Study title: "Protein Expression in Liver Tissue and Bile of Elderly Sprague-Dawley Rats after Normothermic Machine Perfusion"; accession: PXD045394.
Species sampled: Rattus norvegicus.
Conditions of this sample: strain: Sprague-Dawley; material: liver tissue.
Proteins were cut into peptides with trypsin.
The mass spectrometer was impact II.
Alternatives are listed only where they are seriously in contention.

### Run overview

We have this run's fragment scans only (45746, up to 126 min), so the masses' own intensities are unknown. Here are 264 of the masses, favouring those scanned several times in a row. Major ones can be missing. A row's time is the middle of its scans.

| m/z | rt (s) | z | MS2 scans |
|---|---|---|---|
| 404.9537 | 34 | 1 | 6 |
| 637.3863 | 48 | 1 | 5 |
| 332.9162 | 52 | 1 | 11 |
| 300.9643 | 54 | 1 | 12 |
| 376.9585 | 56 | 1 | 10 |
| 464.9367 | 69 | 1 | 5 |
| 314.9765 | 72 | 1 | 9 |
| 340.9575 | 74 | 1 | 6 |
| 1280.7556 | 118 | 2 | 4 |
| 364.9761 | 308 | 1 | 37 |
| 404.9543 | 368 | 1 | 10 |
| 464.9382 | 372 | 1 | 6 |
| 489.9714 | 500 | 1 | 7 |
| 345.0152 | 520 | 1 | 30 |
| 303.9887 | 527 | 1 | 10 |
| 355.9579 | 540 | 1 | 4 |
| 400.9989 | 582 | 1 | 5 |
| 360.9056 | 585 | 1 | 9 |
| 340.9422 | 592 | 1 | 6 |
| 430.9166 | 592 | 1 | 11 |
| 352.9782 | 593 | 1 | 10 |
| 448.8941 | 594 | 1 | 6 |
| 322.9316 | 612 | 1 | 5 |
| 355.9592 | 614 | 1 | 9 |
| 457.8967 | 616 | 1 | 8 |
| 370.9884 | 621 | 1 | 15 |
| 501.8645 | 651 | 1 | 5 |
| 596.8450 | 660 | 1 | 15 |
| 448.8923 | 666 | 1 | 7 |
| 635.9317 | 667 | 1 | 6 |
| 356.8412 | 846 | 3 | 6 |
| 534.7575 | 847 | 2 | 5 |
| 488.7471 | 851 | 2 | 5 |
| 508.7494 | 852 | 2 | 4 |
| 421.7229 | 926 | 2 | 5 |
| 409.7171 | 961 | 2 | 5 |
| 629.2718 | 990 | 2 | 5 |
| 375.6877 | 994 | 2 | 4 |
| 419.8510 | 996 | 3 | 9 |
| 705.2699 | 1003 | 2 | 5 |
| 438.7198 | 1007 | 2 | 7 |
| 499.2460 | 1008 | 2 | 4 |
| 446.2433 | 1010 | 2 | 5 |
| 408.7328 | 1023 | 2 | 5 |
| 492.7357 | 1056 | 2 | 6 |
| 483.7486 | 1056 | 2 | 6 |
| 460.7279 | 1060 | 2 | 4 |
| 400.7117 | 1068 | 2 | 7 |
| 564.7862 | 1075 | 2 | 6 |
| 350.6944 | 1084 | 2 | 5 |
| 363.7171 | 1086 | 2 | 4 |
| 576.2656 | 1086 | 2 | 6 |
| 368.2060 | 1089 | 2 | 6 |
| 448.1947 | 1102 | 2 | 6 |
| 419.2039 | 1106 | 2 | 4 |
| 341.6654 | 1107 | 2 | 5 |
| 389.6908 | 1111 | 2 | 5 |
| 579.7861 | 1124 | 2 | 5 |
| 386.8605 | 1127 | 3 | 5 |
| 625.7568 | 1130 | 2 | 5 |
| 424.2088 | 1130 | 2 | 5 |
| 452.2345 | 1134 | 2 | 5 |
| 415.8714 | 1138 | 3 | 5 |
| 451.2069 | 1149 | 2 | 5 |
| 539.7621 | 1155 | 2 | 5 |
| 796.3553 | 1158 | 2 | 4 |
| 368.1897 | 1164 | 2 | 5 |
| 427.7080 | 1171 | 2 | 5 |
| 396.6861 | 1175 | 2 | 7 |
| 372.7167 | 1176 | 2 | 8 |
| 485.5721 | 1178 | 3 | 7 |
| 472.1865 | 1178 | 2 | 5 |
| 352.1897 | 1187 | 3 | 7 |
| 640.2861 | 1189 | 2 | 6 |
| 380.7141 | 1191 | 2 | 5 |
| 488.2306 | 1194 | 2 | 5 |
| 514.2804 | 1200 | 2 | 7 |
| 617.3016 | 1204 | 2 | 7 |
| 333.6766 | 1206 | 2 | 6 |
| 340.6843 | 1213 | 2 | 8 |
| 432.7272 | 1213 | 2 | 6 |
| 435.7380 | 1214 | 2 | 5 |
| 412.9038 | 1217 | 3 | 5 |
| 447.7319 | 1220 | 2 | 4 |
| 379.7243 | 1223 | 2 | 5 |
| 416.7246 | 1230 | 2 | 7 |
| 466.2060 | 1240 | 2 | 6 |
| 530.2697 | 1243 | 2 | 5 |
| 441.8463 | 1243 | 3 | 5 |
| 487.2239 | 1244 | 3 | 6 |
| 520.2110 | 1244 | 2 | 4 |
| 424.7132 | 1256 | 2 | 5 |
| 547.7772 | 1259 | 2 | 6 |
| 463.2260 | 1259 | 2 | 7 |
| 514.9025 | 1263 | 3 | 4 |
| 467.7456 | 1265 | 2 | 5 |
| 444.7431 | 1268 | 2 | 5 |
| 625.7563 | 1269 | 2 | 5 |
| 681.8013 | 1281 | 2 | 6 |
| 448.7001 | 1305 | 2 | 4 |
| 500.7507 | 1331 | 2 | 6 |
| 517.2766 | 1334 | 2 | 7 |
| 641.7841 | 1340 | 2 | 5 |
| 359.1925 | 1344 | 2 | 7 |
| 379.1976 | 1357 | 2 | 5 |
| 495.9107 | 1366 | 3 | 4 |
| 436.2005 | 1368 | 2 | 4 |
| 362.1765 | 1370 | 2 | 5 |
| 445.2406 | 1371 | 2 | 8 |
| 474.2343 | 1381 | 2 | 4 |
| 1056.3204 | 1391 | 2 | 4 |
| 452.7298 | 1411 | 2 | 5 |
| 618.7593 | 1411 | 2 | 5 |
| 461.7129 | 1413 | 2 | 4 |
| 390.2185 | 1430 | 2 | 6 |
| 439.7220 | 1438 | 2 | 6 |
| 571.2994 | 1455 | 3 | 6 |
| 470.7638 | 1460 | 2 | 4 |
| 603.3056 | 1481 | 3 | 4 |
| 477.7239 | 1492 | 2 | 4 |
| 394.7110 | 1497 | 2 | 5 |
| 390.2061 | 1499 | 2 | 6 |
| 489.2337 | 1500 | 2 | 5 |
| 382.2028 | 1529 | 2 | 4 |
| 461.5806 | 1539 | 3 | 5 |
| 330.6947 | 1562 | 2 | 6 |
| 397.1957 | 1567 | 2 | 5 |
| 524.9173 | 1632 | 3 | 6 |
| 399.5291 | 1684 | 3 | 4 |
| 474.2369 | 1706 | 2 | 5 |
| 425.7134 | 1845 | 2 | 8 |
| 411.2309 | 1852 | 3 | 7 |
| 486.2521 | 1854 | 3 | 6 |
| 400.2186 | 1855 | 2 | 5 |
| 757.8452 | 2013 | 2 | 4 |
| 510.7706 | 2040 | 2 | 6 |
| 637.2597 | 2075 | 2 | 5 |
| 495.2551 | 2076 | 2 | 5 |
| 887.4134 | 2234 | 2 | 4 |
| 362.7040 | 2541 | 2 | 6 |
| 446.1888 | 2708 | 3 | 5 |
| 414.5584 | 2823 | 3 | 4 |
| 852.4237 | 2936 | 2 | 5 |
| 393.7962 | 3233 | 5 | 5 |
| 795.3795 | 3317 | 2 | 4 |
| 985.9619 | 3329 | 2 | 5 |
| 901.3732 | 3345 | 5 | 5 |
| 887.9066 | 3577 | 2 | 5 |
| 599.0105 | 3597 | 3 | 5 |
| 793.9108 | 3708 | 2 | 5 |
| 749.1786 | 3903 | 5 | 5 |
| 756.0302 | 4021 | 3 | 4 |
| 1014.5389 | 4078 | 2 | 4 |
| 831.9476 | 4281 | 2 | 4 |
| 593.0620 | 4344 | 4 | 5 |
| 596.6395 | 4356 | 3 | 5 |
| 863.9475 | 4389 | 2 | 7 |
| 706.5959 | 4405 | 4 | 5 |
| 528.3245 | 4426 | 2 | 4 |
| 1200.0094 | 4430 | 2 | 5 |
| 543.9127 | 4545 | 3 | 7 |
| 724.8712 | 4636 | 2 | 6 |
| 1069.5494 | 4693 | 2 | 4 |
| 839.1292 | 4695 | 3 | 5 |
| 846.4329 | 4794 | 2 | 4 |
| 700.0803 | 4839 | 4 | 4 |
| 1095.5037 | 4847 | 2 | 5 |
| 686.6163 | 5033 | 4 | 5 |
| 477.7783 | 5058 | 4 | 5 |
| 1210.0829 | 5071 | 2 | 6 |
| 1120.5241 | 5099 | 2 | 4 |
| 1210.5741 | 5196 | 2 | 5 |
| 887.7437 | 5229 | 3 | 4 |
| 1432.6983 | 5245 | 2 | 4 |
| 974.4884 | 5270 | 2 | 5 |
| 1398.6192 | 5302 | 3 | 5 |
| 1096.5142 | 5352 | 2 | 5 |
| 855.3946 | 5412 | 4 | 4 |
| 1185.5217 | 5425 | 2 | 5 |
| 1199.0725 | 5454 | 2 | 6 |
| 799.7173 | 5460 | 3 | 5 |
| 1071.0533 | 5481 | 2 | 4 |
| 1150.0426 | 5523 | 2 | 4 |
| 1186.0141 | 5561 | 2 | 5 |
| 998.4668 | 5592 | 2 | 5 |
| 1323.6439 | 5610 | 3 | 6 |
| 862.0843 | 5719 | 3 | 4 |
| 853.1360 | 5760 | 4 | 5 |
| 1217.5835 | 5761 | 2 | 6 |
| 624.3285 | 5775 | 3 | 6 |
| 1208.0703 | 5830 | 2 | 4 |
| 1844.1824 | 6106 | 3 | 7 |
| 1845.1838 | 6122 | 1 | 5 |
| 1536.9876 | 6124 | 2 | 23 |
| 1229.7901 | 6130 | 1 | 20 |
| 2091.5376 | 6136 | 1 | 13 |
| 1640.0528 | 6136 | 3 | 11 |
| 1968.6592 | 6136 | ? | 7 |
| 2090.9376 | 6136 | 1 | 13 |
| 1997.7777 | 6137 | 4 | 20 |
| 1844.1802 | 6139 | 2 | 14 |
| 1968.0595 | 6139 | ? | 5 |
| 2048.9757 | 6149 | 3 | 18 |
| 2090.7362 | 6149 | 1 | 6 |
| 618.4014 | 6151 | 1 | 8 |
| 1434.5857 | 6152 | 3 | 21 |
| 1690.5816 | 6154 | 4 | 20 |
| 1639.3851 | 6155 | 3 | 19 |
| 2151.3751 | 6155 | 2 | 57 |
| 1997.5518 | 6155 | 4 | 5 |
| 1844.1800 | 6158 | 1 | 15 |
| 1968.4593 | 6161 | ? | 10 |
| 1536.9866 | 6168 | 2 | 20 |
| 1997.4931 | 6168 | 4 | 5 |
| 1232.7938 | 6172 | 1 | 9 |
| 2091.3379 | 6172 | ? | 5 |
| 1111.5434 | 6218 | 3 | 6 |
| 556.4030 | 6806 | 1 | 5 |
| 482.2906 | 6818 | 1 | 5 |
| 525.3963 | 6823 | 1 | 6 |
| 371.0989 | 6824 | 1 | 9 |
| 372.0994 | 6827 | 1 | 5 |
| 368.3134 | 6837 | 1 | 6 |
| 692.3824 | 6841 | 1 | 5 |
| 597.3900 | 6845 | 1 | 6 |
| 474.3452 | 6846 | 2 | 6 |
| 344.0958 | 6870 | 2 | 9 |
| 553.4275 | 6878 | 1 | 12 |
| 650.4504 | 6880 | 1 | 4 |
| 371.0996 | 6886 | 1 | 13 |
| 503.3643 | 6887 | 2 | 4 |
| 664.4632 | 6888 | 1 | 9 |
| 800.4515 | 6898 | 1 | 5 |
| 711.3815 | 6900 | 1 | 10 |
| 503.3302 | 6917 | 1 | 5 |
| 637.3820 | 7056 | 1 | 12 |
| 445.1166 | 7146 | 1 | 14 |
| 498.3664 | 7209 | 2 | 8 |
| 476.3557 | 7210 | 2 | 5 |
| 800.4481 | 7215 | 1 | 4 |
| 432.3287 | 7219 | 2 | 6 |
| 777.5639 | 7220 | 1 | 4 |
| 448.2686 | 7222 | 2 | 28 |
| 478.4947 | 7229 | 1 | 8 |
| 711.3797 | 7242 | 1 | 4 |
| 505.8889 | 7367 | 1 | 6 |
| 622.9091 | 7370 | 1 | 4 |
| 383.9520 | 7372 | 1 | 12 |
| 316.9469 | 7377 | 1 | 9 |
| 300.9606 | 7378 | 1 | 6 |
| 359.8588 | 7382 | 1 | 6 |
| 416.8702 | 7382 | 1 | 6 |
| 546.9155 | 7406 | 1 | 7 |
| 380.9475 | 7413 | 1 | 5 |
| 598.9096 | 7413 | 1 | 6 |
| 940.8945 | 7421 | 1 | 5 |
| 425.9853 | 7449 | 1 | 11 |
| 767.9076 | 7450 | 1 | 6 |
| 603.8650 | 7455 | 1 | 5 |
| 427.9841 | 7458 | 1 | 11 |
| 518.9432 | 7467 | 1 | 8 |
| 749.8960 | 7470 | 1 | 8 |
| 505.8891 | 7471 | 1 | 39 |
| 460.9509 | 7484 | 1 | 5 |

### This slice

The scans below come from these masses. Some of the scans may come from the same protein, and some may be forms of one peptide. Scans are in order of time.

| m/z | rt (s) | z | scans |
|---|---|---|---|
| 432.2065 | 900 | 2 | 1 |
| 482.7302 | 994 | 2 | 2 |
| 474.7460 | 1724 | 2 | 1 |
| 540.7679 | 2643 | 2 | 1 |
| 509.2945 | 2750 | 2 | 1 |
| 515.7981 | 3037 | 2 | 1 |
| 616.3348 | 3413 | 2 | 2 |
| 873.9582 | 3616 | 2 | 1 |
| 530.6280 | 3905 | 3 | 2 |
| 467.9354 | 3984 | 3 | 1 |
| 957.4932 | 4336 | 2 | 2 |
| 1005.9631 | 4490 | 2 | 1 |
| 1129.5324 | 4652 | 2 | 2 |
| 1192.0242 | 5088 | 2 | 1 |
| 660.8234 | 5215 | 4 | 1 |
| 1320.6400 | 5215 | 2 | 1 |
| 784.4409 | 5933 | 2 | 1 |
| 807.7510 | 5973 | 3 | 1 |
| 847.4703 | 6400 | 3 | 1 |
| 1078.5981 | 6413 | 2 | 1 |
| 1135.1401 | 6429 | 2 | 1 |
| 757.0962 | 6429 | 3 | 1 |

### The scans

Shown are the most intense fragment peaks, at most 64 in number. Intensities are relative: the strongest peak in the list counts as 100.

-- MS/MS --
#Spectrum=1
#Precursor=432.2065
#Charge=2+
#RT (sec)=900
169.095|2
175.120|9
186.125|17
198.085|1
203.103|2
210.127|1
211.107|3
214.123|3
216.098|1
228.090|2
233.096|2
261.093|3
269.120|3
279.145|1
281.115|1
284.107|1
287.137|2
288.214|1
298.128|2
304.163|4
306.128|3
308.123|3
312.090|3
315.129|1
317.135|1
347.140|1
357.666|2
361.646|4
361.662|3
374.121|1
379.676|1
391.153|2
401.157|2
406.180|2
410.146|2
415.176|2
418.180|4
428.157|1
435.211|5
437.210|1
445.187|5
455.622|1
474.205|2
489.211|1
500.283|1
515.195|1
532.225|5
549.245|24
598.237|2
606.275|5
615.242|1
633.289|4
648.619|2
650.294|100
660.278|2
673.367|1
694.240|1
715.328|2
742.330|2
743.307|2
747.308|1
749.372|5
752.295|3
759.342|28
First choice: NVTNMER
Confidence: 99%
Source protein: Retinol dehydrogenase 7 (Rdh7, P55006)
Explained peaks: y5 at 650.294 | y4 at 549.245 | a2 at 186.125 | y1 at 175.120 | y3 at 435.211 | y6 at 749.372 | y4-NH3 at 532.225 | y3-NH3 at 418.180 | y2 at 304.163 | int ME at 261.093 | b2 at 214.123 | int ME-CO at 233.096 | y2-NH3 at 287.137 | int TN at 216.098 | int TNM at 347.140 | y5-NH3++ at 317.135

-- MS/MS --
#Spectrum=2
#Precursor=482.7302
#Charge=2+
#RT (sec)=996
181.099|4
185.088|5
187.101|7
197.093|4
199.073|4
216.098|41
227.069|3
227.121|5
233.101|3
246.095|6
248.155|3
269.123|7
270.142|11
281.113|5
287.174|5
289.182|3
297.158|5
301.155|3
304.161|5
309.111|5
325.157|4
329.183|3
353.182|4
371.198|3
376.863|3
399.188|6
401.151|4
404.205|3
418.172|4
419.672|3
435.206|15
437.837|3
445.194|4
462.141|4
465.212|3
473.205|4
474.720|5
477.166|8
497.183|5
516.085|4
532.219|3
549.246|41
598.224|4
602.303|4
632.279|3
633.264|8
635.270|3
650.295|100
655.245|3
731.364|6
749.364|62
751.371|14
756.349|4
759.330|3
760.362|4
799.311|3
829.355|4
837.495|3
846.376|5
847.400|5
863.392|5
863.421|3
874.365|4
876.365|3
Against scan 1, this peptide measures about 101.05 Da heavier. Shared peaks include scan 1's y2, y3, y4, y5 and y6.
First choice: TNVTNMER
Confidence: 99%
Source protein: Retinol dehydrogenase 7 (Rdh7, P55006)
Explained peaks: y5 at 650.295 | y6 at 749.364 | b2 at 216.098 | y4 at 549.246 | y3 at 435.206 | y5-NH3 at 633.264 | b4-NH3 at 399.188 | y6-H2O at 731.364 | b3-H2O at 297.158 | a3 at 287.174 | y7-NH3 at 846.376 | y7 at 863.392 | y2 at 304.161 | b2-NH3 at 199.073 | y3-NH3 at 418.172 | y4-NH3 at 532.219 | y5-H2O at 632.279

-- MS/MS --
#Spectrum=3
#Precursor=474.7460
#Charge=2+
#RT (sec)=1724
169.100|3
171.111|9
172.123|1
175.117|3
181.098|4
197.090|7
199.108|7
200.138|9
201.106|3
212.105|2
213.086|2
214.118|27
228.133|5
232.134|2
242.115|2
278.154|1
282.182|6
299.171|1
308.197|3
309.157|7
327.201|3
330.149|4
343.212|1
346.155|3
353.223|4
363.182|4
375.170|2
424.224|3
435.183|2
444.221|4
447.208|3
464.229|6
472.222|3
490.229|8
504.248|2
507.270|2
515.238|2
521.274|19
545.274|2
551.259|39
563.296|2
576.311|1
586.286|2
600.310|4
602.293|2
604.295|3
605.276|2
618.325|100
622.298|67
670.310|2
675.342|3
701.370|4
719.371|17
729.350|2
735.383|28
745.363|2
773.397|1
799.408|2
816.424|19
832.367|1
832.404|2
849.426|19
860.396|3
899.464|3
First choice: VNIASTMGR
Confidence: 99%
Source protein: Retinol dehydrogenase 7 (Rdh7, P55006)
Explained peaks: y6 at 622.298 | y5 at 551.259 | y7 at 735.383 | b2 at 214.118 | y8 at 849.426 | int NI-CO at 200.138 | b2-NH3 at 197.090 | y4 at 464.229 | int NI at 228.133 | y3 at 363.182 | y3-NH3 at 346.155 | y1 at 175.117 | y4-NH3 at 447.208 | b3 at 327.201 | y6-H2O at 604.295 | y8-NH3 at 832.404 | y6-NH3 at 605.276 | int NIA at 299.171

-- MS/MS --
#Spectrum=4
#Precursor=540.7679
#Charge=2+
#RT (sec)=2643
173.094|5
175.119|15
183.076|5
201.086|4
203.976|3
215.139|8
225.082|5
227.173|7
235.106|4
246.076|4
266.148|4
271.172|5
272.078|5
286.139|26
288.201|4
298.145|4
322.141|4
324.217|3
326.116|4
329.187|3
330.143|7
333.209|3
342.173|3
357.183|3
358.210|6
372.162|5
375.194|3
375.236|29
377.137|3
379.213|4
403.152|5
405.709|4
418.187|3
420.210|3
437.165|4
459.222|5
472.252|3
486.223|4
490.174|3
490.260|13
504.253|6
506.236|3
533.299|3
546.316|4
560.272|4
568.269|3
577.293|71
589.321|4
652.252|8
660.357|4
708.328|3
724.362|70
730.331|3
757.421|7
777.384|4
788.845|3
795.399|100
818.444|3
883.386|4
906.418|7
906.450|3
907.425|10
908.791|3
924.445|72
First choice: GVEAFSDSLR
Confidence: 99%
Source protein: Retinol dehydrogenase 7 (Rdh7, P55006) (or a close relative)
Explained peaks: y7 at 795.399 | y8 at 924.445 | y5 at 577.293 | y6 at 724.362 | y3 at 375.236 | b3 at 286.139 | y1 at 175.119 | y4 at 490.260 | y8-NH3 at 907.425 | b9 at 906.418 | y3-NH3 at 358.210 | b5 at 504.253 | int EA-H2O at 183.076 | int EA-CO at 173.094 | y2-NH3 at 271.172 | int FS at 235.106 | int FSDS at 437.165 | int EA at 201.086 | y7-H2O at 777.384 | y5-NH3 at 560.272 | y2 at 288.201 | b4 at 357.183 | y4-H2O at 472.252

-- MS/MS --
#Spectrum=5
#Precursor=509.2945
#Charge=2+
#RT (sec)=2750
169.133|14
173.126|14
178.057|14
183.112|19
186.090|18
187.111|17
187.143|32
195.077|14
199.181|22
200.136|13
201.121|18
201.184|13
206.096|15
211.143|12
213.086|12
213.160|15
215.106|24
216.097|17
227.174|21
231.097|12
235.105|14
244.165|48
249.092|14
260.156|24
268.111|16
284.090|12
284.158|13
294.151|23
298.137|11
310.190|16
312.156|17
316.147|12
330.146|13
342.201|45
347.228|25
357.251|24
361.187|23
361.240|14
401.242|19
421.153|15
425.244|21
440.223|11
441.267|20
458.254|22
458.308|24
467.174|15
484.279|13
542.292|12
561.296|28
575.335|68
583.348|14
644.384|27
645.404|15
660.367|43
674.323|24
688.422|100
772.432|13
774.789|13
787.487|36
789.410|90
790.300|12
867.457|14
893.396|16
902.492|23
First choice: ETVILDVTK
Confidence: 98%
Source protein: Retinol dehydrogenase 7 (Rdh7, P55006) (or a close relative)
Explained peaks: y6 at 688.422 | y5 at 575.335 | int ILD at 342.201 | y7 at 787.487 | y3 at 347.228 | int VILD at 441.267 | b3-H2O at 312.156 | b2 at 231.097 | int DVT at 316.147 | b2-H2O at 213.086 | int DVT-H2O at 298.137

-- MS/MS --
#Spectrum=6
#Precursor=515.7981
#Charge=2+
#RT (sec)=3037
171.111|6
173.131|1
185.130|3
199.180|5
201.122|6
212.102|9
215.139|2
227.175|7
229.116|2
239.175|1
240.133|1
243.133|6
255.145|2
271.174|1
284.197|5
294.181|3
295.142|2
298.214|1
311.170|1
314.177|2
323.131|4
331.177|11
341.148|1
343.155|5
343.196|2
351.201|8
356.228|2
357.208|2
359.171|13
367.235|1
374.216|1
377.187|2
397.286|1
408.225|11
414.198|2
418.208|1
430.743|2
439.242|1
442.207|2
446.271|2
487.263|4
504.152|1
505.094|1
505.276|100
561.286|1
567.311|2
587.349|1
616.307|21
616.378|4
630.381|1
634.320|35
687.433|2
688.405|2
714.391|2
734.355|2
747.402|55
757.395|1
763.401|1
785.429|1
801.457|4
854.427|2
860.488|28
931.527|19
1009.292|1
First choice: VAIIEPGGFK
Confidence: 99%
Source protein: Retinol dehydrogenase 7 (Rdh7, P55006)
Explained peaks: y5 at 505.276 | y7 at 747.402 | y6 at 634.320 | y8 at 860.488 | y6-H2O at 616.307 | y9 at 931.527 | int PGGF at 359.171 | y4 at 408.225 | int PGG at 212.102 | y3 at 351.201 | int II at 227.175 | b2 at 171.111 | int IE at 243.133 | int II-CO at 199.180 | b3 at 284.197 | y2 at 294.181 | int AI at 185.130 | y8++ at 430.743 | int IE-CO at 215.139 | int EPGG at 341.148 | b4 at 397.286 | int AII at 298.214

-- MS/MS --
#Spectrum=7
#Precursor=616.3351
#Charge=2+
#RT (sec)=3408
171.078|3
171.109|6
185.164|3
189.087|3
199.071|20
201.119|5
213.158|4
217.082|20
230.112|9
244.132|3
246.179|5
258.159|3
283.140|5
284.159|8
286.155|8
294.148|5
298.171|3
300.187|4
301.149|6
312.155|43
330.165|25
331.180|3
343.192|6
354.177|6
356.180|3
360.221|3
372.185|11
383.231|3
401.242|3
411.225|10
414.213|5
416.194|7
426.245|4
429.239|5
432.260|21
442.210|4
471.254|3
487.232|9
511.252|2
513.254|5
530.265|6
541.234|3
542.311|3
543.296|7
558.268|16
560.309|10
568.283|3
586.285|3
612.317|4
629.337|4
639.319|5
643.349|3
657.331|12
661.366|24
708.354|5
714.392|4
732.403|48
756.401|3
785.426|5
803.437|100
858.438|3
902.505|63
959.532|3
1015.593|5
First choice: ESIVAATQWVK
Confidence: 99%
Source protein: Retinol dehydrogenase 7 (Rdh7, P55006) (or a close relative)
Explained peaks: y7 at 803.437 | y8 at 902.505 | y6 at 732.403 | b3-H2O at 312.155 | b3 at 330.165 | y5 at 661.366 | y3 at 432.260 | b2-H2O at 199.071 | b2 at 217.082 | int AATQ at 372.185 | b4-H2O at 411.225 | int ATQW at 487.232 | int TQ at 230.112 | int WV at 286.155 | y4-NH3 at 543.296 | int TQW at 416.194 | int ATQ at 301.149 | y9 at 1015.593 | b4 at 429.239 | y7-H2O at 785.426 | int ATQ-H2O at 283.140 | int QWV at 414.213 | y2 at 246.179 | y6-H2O at 714.392 | int IV at 213.158 | int WV-CO at 258.159 | a4 at 401.242 | y4-H2O at 542.311 | y5-H2O at 643.349 | a2 at 189.087 | int IV-CO at 185.164

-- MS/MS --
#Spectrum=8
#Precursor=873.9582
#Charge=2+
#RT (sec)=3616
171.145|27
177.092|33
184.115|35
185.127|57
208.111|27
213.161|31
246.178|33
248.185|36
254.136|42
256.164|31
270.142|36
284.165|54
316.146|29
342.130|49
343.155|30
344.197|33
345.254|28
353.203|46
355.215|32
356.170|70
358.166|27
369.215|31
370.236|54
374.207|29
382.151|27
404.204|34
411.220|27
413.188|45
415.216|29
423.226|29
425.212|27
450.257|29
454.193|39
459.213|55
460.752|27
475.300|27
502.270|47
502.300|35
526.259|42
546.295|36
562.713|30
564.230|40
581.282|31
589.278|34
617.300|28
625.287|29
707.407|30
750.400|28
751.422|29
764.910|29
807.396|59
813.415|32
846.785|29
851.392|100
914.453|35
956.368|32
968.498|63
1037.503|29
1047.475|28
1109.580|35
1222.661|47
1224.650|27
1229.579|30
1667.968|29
First choice: AFHGLAGGTGVAFSEVVK
Confidence: 90%
Source protein: Xylulose kinase (Xylb, Q3MIF4)
Explained peaks: b3 at 356.170 | b11 at 968.498 | b4 at 413.188 | y2 at 246.178 | y16++ at 764.910 | y3 at 345.254

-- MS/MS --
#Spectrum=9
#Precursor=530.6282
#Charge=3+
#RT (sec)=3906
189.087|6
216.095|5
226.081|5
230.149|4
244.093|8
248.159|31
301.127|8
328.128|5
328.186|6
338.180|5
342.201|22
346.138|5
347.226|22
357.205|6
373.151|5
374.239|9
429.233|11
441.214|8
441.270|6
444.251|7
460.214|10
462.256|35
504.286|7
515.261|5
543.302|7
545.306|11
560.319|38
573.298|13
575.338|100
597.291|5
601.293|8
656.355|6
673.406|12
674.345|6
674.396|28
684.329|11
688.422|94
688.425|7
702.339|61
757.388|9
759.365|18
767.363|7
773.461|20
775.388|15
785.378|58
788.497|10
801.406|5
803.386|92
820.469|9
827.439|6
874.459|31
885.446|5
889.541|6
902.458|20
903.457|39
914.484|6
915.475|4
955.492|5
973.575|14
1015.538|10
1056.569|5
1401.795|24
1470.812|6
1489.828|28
Relative to scan 5, the neutral mass is about 572.29 Da heavier. Recurring here: scan 5's y3, y5 and y6. Moved by the same mass: that scan's b2 to 803.386 (b7 here).
First choice: TSDRLETVILDVTK
Confidence: 99%
Source protein: Retinol dehydrogenase 7 (Rdh7, P55006) (or a close relative)
Explained peaks: y5 at 575.338 | b7 at 803.386 | b6 at 702.339 | b7-H2O at 785.378 | y4 at 462.256 | a8 at 874.459 | y2 at 248.159 | y12 at 1401.795 | y3 at 347.226 | int ILD at 342.201 | b8 at 902.458 | a7 at 775.388 | b5 at 573.298 | b6-H2O at 684.329 | a5 at 545.306 | int LDVT at 429.233 | b4 at 460.214 | b9 at 1015.538 | y6 at 688.425 | int LDV at 328.186 | int VILD at 441.270 | b2 at 189.087 | a6 at 674.345 | y13-H2O at 1470.812 | y2-H2O at 230.149

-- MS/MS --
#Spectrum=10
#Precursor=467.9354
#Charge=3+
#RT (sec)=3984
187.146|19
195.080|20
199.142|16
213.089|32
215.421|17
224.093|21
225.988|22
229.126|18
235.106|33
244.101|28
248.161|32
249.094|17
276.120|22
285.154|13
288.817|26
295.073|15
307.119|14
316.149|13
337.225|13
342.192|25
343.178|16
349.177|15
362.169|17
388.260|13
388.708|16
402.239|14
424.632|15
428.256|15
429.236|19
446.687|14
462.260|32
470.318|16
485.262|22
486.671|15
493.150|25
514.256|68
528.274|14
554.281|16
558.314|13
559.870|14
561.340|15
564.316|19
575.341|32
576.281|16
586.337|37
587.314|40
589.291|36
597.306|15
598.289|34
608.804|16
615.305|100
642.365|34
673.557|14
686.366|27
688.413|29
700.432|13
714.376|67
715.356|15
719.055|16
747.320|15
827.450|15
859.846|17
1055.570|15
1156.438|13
Relative to scan 9, the neutral mass is about 188.08 Da lighter. The peaks in common include that scan's y2, y4, y5 and y6. Shifted by that mass: scan 9's b6 to 514.256 (b4 here), b7 to 615.305 (b5 here), b8 to 714.376 (b6 here), b9 to 827.450 (b7 here).
First choice: DRLETVILDVTK
Confidence: 99%
Source protein: Retinol dehydrogenase 7 (Rdh7, P55006) (or a close relative)
Explained peaks: b5 at 615.305 | b4 at 514.256 | b6 at 714.376 | a5 at 587.314 | b5-NH3 at 598.289 | y2 at 248.161 | y4 at 462.260 | y5 at 575.341 | y6 at 688.413 | int LDVT at 429.236 | b9 at 1055.570 | b6-NH3++ at 349.177 | b5-H2O at 597.306 | b7 at 827.450 | y5-NH3 at 558.314 | int DVT at 316.149

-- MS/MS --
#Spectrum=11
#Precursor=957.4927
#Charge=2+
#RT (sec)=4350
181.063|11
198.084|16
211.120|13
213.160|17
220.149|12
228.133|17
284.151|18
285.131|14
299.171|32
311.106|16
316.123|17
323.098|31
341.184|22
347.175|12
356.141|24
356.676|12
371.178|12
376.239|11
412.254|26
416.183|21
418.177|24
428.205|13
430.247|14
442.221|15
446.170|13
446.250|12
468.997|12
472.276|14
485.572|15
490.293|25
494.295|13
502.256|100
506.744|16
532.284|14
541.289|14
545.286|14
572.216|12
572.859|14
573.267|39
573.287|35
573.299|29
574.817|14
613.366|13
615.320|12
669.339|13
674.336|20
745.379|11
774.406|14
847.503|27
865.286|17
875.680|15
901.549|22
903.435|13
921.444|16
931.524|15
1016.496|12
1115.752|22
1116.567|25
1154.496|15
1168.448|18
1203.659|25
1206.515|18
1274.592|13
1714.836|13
First choice: VAVQLEASPDFLAAPEEK
Confidence: 60%
Source protein: Alpha-2-macroglobulin (A2m, P06238), if the peptide is right
Explained peaks: y4 at 502.256 | y5 at 573.287 | y10 at 1116.567 | b5-NH3 at 494.295

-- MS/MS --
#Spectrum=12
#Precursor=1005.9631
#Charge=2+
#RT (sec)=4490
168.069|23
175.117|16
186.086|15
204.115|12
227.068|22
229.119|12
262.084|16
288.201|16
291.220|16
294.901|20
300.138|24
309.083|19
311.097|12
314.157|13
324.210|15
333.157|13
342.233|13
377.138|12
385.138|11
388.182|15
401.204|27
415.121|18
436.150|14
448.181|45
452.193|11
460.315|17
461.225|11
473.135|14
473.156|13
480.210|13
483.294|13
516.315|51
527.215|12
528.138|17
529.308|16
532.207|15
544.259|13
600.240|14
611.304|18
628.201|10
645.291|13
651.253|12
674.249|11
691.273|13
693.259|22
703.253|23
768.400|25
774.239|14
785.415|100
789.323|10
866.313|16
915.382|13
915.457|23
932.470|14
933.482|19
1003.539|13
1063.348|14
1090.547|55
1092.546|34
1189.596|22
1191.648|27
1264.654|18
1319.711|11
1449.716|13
First choice: FNADNMEVSAFPGDVEIR
Confidence: 99%
Source protein: Xylulose kinase (Xylb, Q3MIF4)
Explained peaks: y7 at 785.415 | y10 at 1090.547 | y4 at 516.315 | b4 at 448.181 | y7-NH3 at 768.400 | y8-NH3 at 915.457 | b6 at 693.259 | int PGDVEI at 611.304 | y2 at 288.201 | y1 at 175.117 | y8 at 932.470 | y9 at 1003.539 | b3 at 333.157 | y13 at 1449.716

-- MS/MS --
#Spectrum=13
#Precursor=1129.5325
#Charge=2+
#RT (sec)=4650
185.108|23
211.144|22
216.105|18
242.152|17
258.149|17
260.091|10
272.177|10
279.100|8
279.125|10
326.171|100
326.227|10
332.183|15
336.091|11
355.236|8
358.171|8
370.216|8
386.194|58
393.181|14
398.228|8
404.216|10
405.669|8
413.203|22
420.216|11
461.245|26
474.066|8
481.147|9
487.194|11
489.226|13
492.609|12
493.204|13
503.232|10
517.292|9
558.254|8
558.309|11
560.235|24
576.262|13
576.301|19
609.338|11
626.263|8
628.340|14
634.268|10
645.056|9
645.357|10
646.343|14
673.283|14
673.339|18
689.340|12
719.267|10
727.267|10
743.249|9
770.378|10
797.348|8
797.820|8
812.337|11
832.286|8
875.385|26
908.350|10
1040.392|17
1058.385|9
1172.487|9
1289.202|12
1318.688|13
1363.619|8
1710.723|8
First choice: YSPIDYSDGSGMNLLQIQEK
Confidence: 90%
Source protein: Xylulose kinase (Xylb, Q3MIF4)
Explained peaks: b4 at 461.245 | y2-H2O at 258.149 | y5-NH3 at 628.340 | b5 at 576.262 | y5 at 645.357 | y3 at 404.216 | y4 at 517.292 | b5-H2O at 558.254

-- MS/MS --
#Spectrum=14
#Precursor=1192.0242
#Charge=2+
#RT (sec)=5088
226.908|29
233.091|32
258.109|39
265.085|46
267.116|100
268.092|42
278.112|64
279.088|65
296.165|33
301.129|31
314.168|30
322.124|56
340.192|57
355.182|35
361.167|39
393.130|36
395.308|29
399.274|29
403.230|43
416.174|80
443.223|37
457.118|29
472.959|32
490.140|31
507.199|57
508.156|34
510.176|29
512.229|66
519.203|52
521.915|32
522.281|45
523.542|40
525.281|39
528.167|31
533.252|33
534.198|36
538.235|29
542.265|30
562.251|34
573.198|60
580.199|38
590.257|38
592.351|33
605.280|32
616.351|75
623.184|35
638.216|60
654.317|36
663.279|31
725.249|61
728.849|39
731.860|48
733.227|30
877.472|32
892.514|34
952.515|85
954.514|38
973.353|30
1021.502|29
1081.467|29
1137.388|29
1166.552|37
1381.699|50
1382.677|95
First choice: YMYDNWESQDVSFTTLVER
Confidence: 60%
Source protein: Glutamine--fructose-6-phosphate aminotransferase [isomerizing] 1 (Gfpt1, P82808), if the peptide is right
Explained peaks: a2 at 267.116 | y8 at 952.515 | b4 at 573.198 | y12 at 1381.699 | y3 at 403.230

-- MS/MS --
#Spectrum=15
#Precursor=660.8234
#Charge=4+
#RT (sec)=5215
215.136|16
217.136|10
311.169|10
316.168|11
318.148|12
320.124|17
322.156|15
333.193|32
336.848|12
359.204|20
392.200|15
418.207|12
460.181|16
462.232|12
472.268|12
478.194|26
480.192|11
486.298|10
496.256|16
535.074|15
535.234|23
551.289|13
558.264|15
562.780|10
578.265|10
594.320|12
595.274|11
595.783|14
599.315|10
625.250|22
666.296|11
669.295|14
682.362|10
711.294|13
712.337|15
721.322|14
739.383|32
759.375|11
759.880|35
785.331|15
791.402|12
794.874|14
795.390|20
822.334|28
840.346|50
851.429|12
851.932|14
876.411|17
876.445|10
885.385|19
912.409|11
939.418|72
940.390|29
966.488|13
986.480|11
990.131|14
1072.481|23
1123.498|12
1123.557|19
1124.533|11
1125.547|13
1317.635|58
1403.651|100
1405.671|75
First choice: ASGFDFSQVLALSGAGQQHGSVYWK
Confidence: 90%
Source protein: Xylulose kinase (Xylb, Q3MIF4)
Explained peaks: b9 at 939.418 | y12 at 1317.635 | b8 at 840.346 | y2 at 333.193 | y6 at 739.383 | b8-H2O at 822.334 | b5 at 478.194 | b6 at 625.250 | b11 at 1123.557 | int GFD at 320.124 | y3 at 496.256 | b5-H2O at 460.181 | y9-NH3++ at 558.264 | y16++ iso1 at 851.932 | int FSQV at 462.232 | y16++ at 851.429 | y14++ at 759.375 | y2-NH3 at 316.168 | y8-H2O at 986.480 | y7 at 876.445 | y5 at 682.362

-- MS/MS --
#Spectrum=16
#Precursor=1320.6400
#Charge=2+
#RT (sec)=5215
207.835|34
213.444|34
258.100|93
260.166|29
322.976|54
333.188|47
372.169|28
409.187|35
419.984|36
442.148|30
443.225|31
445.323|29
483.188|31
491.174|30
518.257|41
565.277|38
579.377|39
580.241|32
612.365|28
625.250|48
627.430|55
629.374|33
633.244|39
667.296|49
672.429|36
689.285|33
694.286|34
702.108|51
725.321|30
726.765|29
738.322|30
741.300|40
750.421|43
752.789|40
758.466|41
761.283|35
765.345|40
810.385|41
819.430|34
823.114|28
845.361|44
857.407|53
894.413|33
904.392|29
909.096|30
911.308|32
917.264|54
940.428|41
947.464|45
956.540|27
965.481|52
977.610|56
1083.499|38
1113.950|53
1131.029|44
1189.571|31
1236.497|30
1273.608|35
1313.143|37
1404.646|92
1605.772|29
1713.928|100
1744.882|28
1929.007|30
First choice: ASGFDFSQVLALSGAGQQHGSVYWK
Confidence: 60%
Source protein: Xylulose kinase (Xylb, Q3MIF4), if the peptide is right
Explained peaks: y13 at 1404.646 | b6 at 625.250 | y2 at 333.188 | y21-NH3++ at 1131.029 | b7-H2O at 694.286 | y10 at 1189.571 | y18 at 1929.007

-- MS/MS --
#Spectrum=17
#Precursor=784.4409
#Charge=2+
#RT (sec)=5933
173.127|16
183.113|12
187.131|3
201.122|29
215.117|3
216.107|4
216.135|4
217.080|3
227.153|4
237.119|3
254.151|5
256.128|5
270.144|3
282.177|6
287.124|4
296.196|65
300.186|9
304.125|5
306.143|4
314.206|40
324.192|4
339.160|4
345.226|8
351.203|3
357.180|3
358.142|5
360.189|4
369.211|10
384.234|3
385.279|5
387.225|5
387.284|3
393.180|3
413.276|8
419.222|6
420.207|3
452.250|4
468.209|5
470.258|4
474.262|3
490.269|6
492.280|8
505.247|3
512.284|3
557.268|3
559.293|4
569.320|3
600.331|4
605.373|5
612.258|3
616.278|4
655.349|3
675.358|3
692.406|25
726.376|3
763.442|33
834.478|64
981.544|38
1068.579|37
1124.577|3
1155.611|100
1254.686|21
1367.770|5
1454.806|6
First choice: ISLVSSFAASLFLGR
Confidence: 99%
Source protein: Xylulose kinase (Xylb, Q3MIF4)
Explained peaks: y11 at 1155.611 | b3-H2O at 296.196 | y8 at 834.478 | b3 at 314.206 | y9 at 981.544 | y10 at 1068.579 | y7 at 763.442 | b2 at 201.122 | y6 at 692.406 | y12 at 1254.686 | a2 at 173.127 | b2-H2O at 183.113 | y3 at 345.226 | b4 at 413.276 | y14 at 1454.806 | y13 at 1367.770 | y5 at 605.373 | a4 at 385.279 | int SLVS at 387.225 | int SFA at 306.143 | b6-H2O at 569.320 | y2-NH3 at 215.117

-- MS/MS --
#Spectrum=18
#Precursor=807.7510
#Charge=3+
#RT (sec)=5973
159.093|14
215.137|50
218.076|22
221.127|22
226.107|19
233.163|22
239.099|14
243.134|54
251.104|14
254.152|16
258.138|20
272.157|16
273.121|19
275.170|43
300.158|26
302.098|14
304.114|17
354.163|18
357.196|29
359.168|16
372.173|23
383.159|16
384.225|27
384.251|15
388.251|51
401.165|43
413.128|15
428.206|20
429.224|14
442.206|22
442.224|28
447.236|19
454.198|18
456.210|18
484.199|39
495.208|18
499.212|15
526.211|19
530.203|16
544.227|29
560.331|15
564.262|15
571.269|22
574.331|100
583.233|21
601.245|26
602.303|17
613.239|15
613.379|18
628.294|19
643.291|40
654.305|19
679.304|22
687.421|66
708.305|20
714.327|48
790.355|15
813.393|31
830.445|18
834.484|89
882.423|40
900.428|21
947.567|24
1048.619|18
First choice: LEEGDVAVSLGTSDTLFLWLQK
Confidence: 99%
Source protein: Xylulose kinase (Xylb, Q3MIF4)
Explained peaks: y4 at 574.331 | y6 at 834.484 | y5 at 687.421 | b2 at 243.134 | y3 at 388.251 | a2 at 215.137 | b7 at 714.327 | int EGDV at 401.165 | y2 at 275.170 | b6 at 643.291 | b9-H2O at 882.423 | b8 at 813.393 | b5 at 544.227 | y7 at 947.567 | b3 at 372.173 | b9 at 900.428 | int FLW at 447.236 | b5-H2O at 526.211 | y8 at 1048.619 | b3-H2O at 354.163 | int TSD at 304.114 | int LGT at 272.157 | int EGD at 302.098 | imm. W at 159.093

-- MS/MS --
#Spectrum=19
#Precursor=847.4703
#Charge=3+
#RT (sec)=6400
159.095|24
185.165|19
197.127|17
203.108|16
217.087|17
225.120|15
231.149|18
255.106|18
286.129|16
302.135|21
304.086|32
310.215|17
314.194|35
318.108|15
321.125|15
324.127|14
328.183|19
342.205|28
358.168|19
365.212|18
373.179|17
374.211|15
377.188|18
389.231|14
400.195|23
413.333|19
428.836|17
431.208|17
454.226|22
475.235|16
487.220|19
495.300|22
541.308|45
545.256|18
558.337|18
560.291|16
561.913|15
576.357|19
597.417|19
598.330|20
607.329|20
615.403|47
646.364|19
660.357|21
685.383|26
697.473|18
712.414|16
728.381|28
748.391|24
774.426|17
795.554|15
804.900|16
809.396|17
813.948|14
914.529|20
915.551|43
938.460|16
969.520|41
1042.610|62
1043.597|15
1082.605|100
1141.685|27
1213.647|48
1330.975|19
First choice: DRLTVTSPVLMWVQALDLILEK
Confidence: 80%
Source protein: Xylulose kinase (Xylb, Q3MIF4), if the peptide is right
Explained peaks: b10 at 1082.605 | y9 at 1042.610 | b11 at 1213.647 | y5 at 615.403 | b9 at 969.520 | y10 at 1141.685 | b11-H2O++ at 598.330 | b11++ at 607.329 | b2-NH3 at 255.106 | int LMW at 431.208 | y6-H2O at 712.414 | b14++ at 813.948 | y3 at 389.231

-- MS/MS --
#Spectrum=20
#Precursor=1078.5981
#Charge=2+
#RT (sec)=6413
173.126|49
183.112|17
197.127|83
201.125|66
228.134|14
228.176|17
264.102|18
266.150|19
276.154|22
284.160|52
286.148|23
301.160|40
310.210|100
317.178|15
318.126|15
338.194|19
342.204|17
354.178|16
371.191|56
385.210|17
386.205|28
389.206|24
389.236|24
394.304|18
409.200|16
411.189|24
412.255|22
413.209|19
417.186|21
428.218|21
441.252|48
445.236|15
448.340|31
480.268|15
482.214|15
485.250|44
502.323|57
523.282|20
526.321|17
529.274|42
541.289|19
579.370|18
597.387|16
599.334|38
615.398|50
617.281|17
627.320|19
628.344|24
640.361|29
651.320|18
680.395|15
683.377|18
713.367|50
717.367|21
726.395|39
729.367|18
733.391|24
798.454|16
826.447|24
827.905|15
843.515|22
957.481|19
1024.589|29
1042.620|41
First choice: TVTSPVLMWVQALDLILEK
Confidence: 90%
Source protein: Xylulose kinase (Xylb, Q3MIF4)
Explained peaks: int PVL at 310.210 | b2 at 201.125 | y4 at 502.323 | b4-H2O at 371.191 | b3-H2O at 284.160 | y5 at 615.398 | a2 at 173.126 | int PVLM at 441.252 | int WVQA at 485.250 | y9 at 1042.620 | int PVLMWV at 726.395 | y9-H2O at 1024.589 | b4 at 389.206 | y3 at 389.236 | y7 at 843.515 | y2 at 276.154 | int VQAL at 412.255 | int LDL at 342.204 | b2-H2O at 183.112 | int VTSP at 385.210 | y5-H2O at 597.387 | b7-H2O at 680.395

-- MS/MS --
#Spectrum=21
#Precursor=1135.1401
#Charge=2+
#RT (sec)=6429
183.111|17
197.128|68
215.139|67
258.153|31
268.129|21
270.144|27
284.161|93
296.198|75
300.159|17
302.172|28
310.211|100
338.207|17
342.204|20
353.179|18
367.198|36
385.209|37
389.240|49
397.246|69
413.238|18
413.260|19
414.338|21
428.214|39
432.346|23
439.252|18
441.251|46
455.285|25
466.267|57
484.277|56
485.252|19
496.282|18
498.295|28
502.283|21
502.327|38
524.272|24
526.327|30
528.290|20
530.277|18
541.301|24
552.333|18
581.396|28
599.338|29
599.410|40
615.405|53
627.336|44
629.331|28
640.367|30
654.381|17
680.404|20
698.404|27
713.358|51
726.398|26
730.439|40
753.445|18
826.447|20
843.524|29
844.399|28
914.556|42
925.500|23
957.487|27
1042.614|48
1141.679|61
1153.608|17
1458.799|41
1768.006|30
Relative to scan 20, the neutral mass is about 113.08 Da heavier. Recurring here: that scan's y3, y4, y5, y7 and y9. Shifted by that mass: scan 20's b4 to 502.283 (b5 here).
First choice: LTVTSPVLMWVQALDLILEK
Confidence: 99%
Source protein: Xylulose kinase (Xylb, Q3MIF4)
Explained peaks: int PVL at 310.211 | int SPV at 284.161 | b3-H2O at 296.198 | b4-H2O at 397.246 | b2-H2O at 197.128 | b2 at 215.139 | y10 at 1141.679 | b5-H2O at 484.277 | y5 at 615.405 | y3 at 389.240 | y9 at 1042.614 | int PVLM at 441.251 | int PVLMW at 627.336 | y8 at 914.556 | y12 at 1458.799 | y6 at 730.439 | int QALD at 428.214 | y4 at 502.327 | int VTSP at 385.209 | b16 at 1768.006 | b6 at 599.338 | y7 at 843.524 | int TVT at 302.172 | b7 at 698.404 | int PVLMWV at 726.398 | int LDLI at 455.285 | b5 at 502.283 | int LDL at 342.204 | b7-H2O at 680.404 | int WVQA at 485.252 | int ALDL at 413.238 | int VLMW at 530.277

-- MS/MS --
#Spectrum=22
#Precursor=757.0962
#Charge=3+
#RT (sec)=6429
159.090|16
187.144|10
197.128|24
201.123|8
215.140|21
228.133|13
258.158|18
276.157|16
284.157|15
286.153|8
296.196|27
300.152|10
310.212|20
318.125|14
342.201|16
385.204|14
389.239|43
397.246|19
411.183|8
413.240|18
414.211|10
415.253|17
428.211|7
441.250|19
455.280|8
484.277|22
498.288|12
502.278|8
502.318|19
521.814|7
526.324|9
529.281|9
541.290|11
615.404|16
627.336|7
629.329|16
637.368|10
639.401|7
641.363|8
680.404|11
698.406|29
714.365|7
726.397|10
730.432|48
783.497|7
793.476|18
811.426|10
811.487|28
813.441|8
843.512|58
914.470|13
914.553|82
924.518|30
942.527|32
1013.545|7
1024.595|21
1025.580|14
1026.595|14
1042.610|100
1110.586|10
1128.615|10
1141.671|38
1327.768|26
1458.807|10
The same neutral mass as scan 21, in a different charge state and at about the same time. The peaks in common include scan 21's y4, y5, y6, y7, y8, y9, y10 and y12.
First choice: LTVTSPVLMWVQALDLILEK
Confidence: 99%
Source protein: Xylulose kinase (Xylb, Q3MIF4)
Explained peaks: y9 at 1042.610 | y8 at 914.553 | y7 at 843.512 | y6 at 730.432 | y3 at 389.239 | y10 at 1141.671 | b9 at 942.527 | b9-H2O at 924.518 | b7 at 698.406 | b8 at 811.487 | b3-H2O at 296.196 | y11 at 1327.768 | b2-H2O at 197.128 | b5-H2O at 484.277 | y9-H2O at 1024.595 | b2 at 215.140 | int PVL at 310.212 | b4-H2O at 397.246 | y4 at 502.318 | int PVLM at 441.250 | b8-H2O at 793.476 | int WV-CO at 258.158 | int ALDL at 413.240 | b4 at 415.253 | imm. W at 159.090 | y5 at 615.404 | y2 at 276.157 | int LDL at 342.201 | int SPV at 284.157 | int MW at 318.125 | int VTSP at 385.204 | y9-NH3 at 1025.580 | int VQ at 228.133 | b7-H2O at 680.404 | y12 at 1458.807 | a2 at 187.144 | int ALD at 300.152 | int PVLMWV at 726.397 | int WVQ at 414.211 | b10 at 1128.615 | b10-H2O at 1110.586 | int TV at 201.123 | b5 at 502.278 | int WV at 286.153 | a8 at 783.497 | y9++ at 521.814 | int QALD at 428.211

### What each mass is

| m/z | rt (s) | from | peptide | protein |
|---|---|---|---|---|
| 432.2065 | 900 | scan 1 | NVTNMER | Rdh7 |
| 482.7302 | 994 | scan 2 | TNVTNMER | Rdh7 |
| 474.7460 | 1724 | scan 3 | VNIASTMGR | Rdh7 |
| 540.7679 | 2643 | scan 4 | GVEAFSDSLR | Rdh7 (or a close relative) |
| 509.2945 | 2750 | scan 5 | ETVILDVTK | Rdh7 (or a close relative) |
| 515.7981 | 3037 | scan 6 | VAIIEPGGFK | Rdh7 |
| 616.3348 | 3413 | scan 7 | ESIVAATQWVK | Rdh7 (or a close relative) |
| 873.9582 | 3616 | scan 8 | AFHGLAGGTGVAFSEVVK | Xylb |
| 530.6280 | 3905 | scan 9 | TSDRLETVILDVTK | Rdh7 (or a close relative) |
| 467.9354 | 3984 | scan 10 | DRLETVILDVTK | Rdh7 (or a close relative) |
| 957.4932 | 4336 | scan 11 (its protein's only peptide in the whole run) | VAVQLEASPDFLAAPEEK (uncertain) | A2m, if the peptide is right (rests on one peptide) |
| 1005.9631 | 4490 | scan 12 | FNADNMEVSAFPGDVEIR | Xylb |
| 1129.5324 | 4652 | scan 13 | YSPIDYSDGSGMNLLQIQEK | Xylb |
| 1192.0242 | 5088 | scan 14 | YMYDNWESQDVSFTTLVER (uncertain) | Gfpt1, if the peptide is right |
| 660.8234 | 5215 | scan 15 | ASGFDFSQVLALSGAGQQHGSVYWK | Xylb |
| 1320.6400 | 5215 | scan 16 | ASGFDFSQVLALSGAGQQHGSVYWK (uncertain) | Xylb, if the peptide is right |
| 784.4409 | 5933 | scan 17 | ISLVSSFAASLFLGR | Xylb |
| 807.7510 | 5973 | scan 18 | LEEGDVAVSLGTSDTLFLWLQK | Xylb |
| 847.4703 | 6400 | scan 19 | DRLTVTSPVLMWVQALDLILEK (uncertain) | Xylb, if the peptide is right |
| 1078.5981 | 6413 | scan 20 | TVTSPVLMWVQALDLILEK | Xylb |
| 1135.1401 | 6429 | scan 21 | LTVTSPVLMWVQALDLILEK | Xylb |
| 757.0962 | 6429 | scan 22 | LTVTSPVLMWVQALDLILEK | Xylb |

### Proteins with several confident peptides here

- Scans 1, 2, 3, 4, 5, 6, 7, 9 and 10: 9 peptides of Retinol dehydrogenase 7 (Rdh7, P55006). These scans cover residues 73-86, 88-98, 160-168, 182-191 and 201-218 of its 317 residues. 5 of the peptides could also come from a close relative.
- Scans 8, 12, 13, 15, 17, 18, 20, 21 and 22: 8 peptides of Xylulose kinase (Xylb, Q3MIF4). These scans cover residues 59-78, 81-105, 193-227, 290-311, 392-409 and 477-494 of its 536 residues. Scans 16 and 19 may belong here too.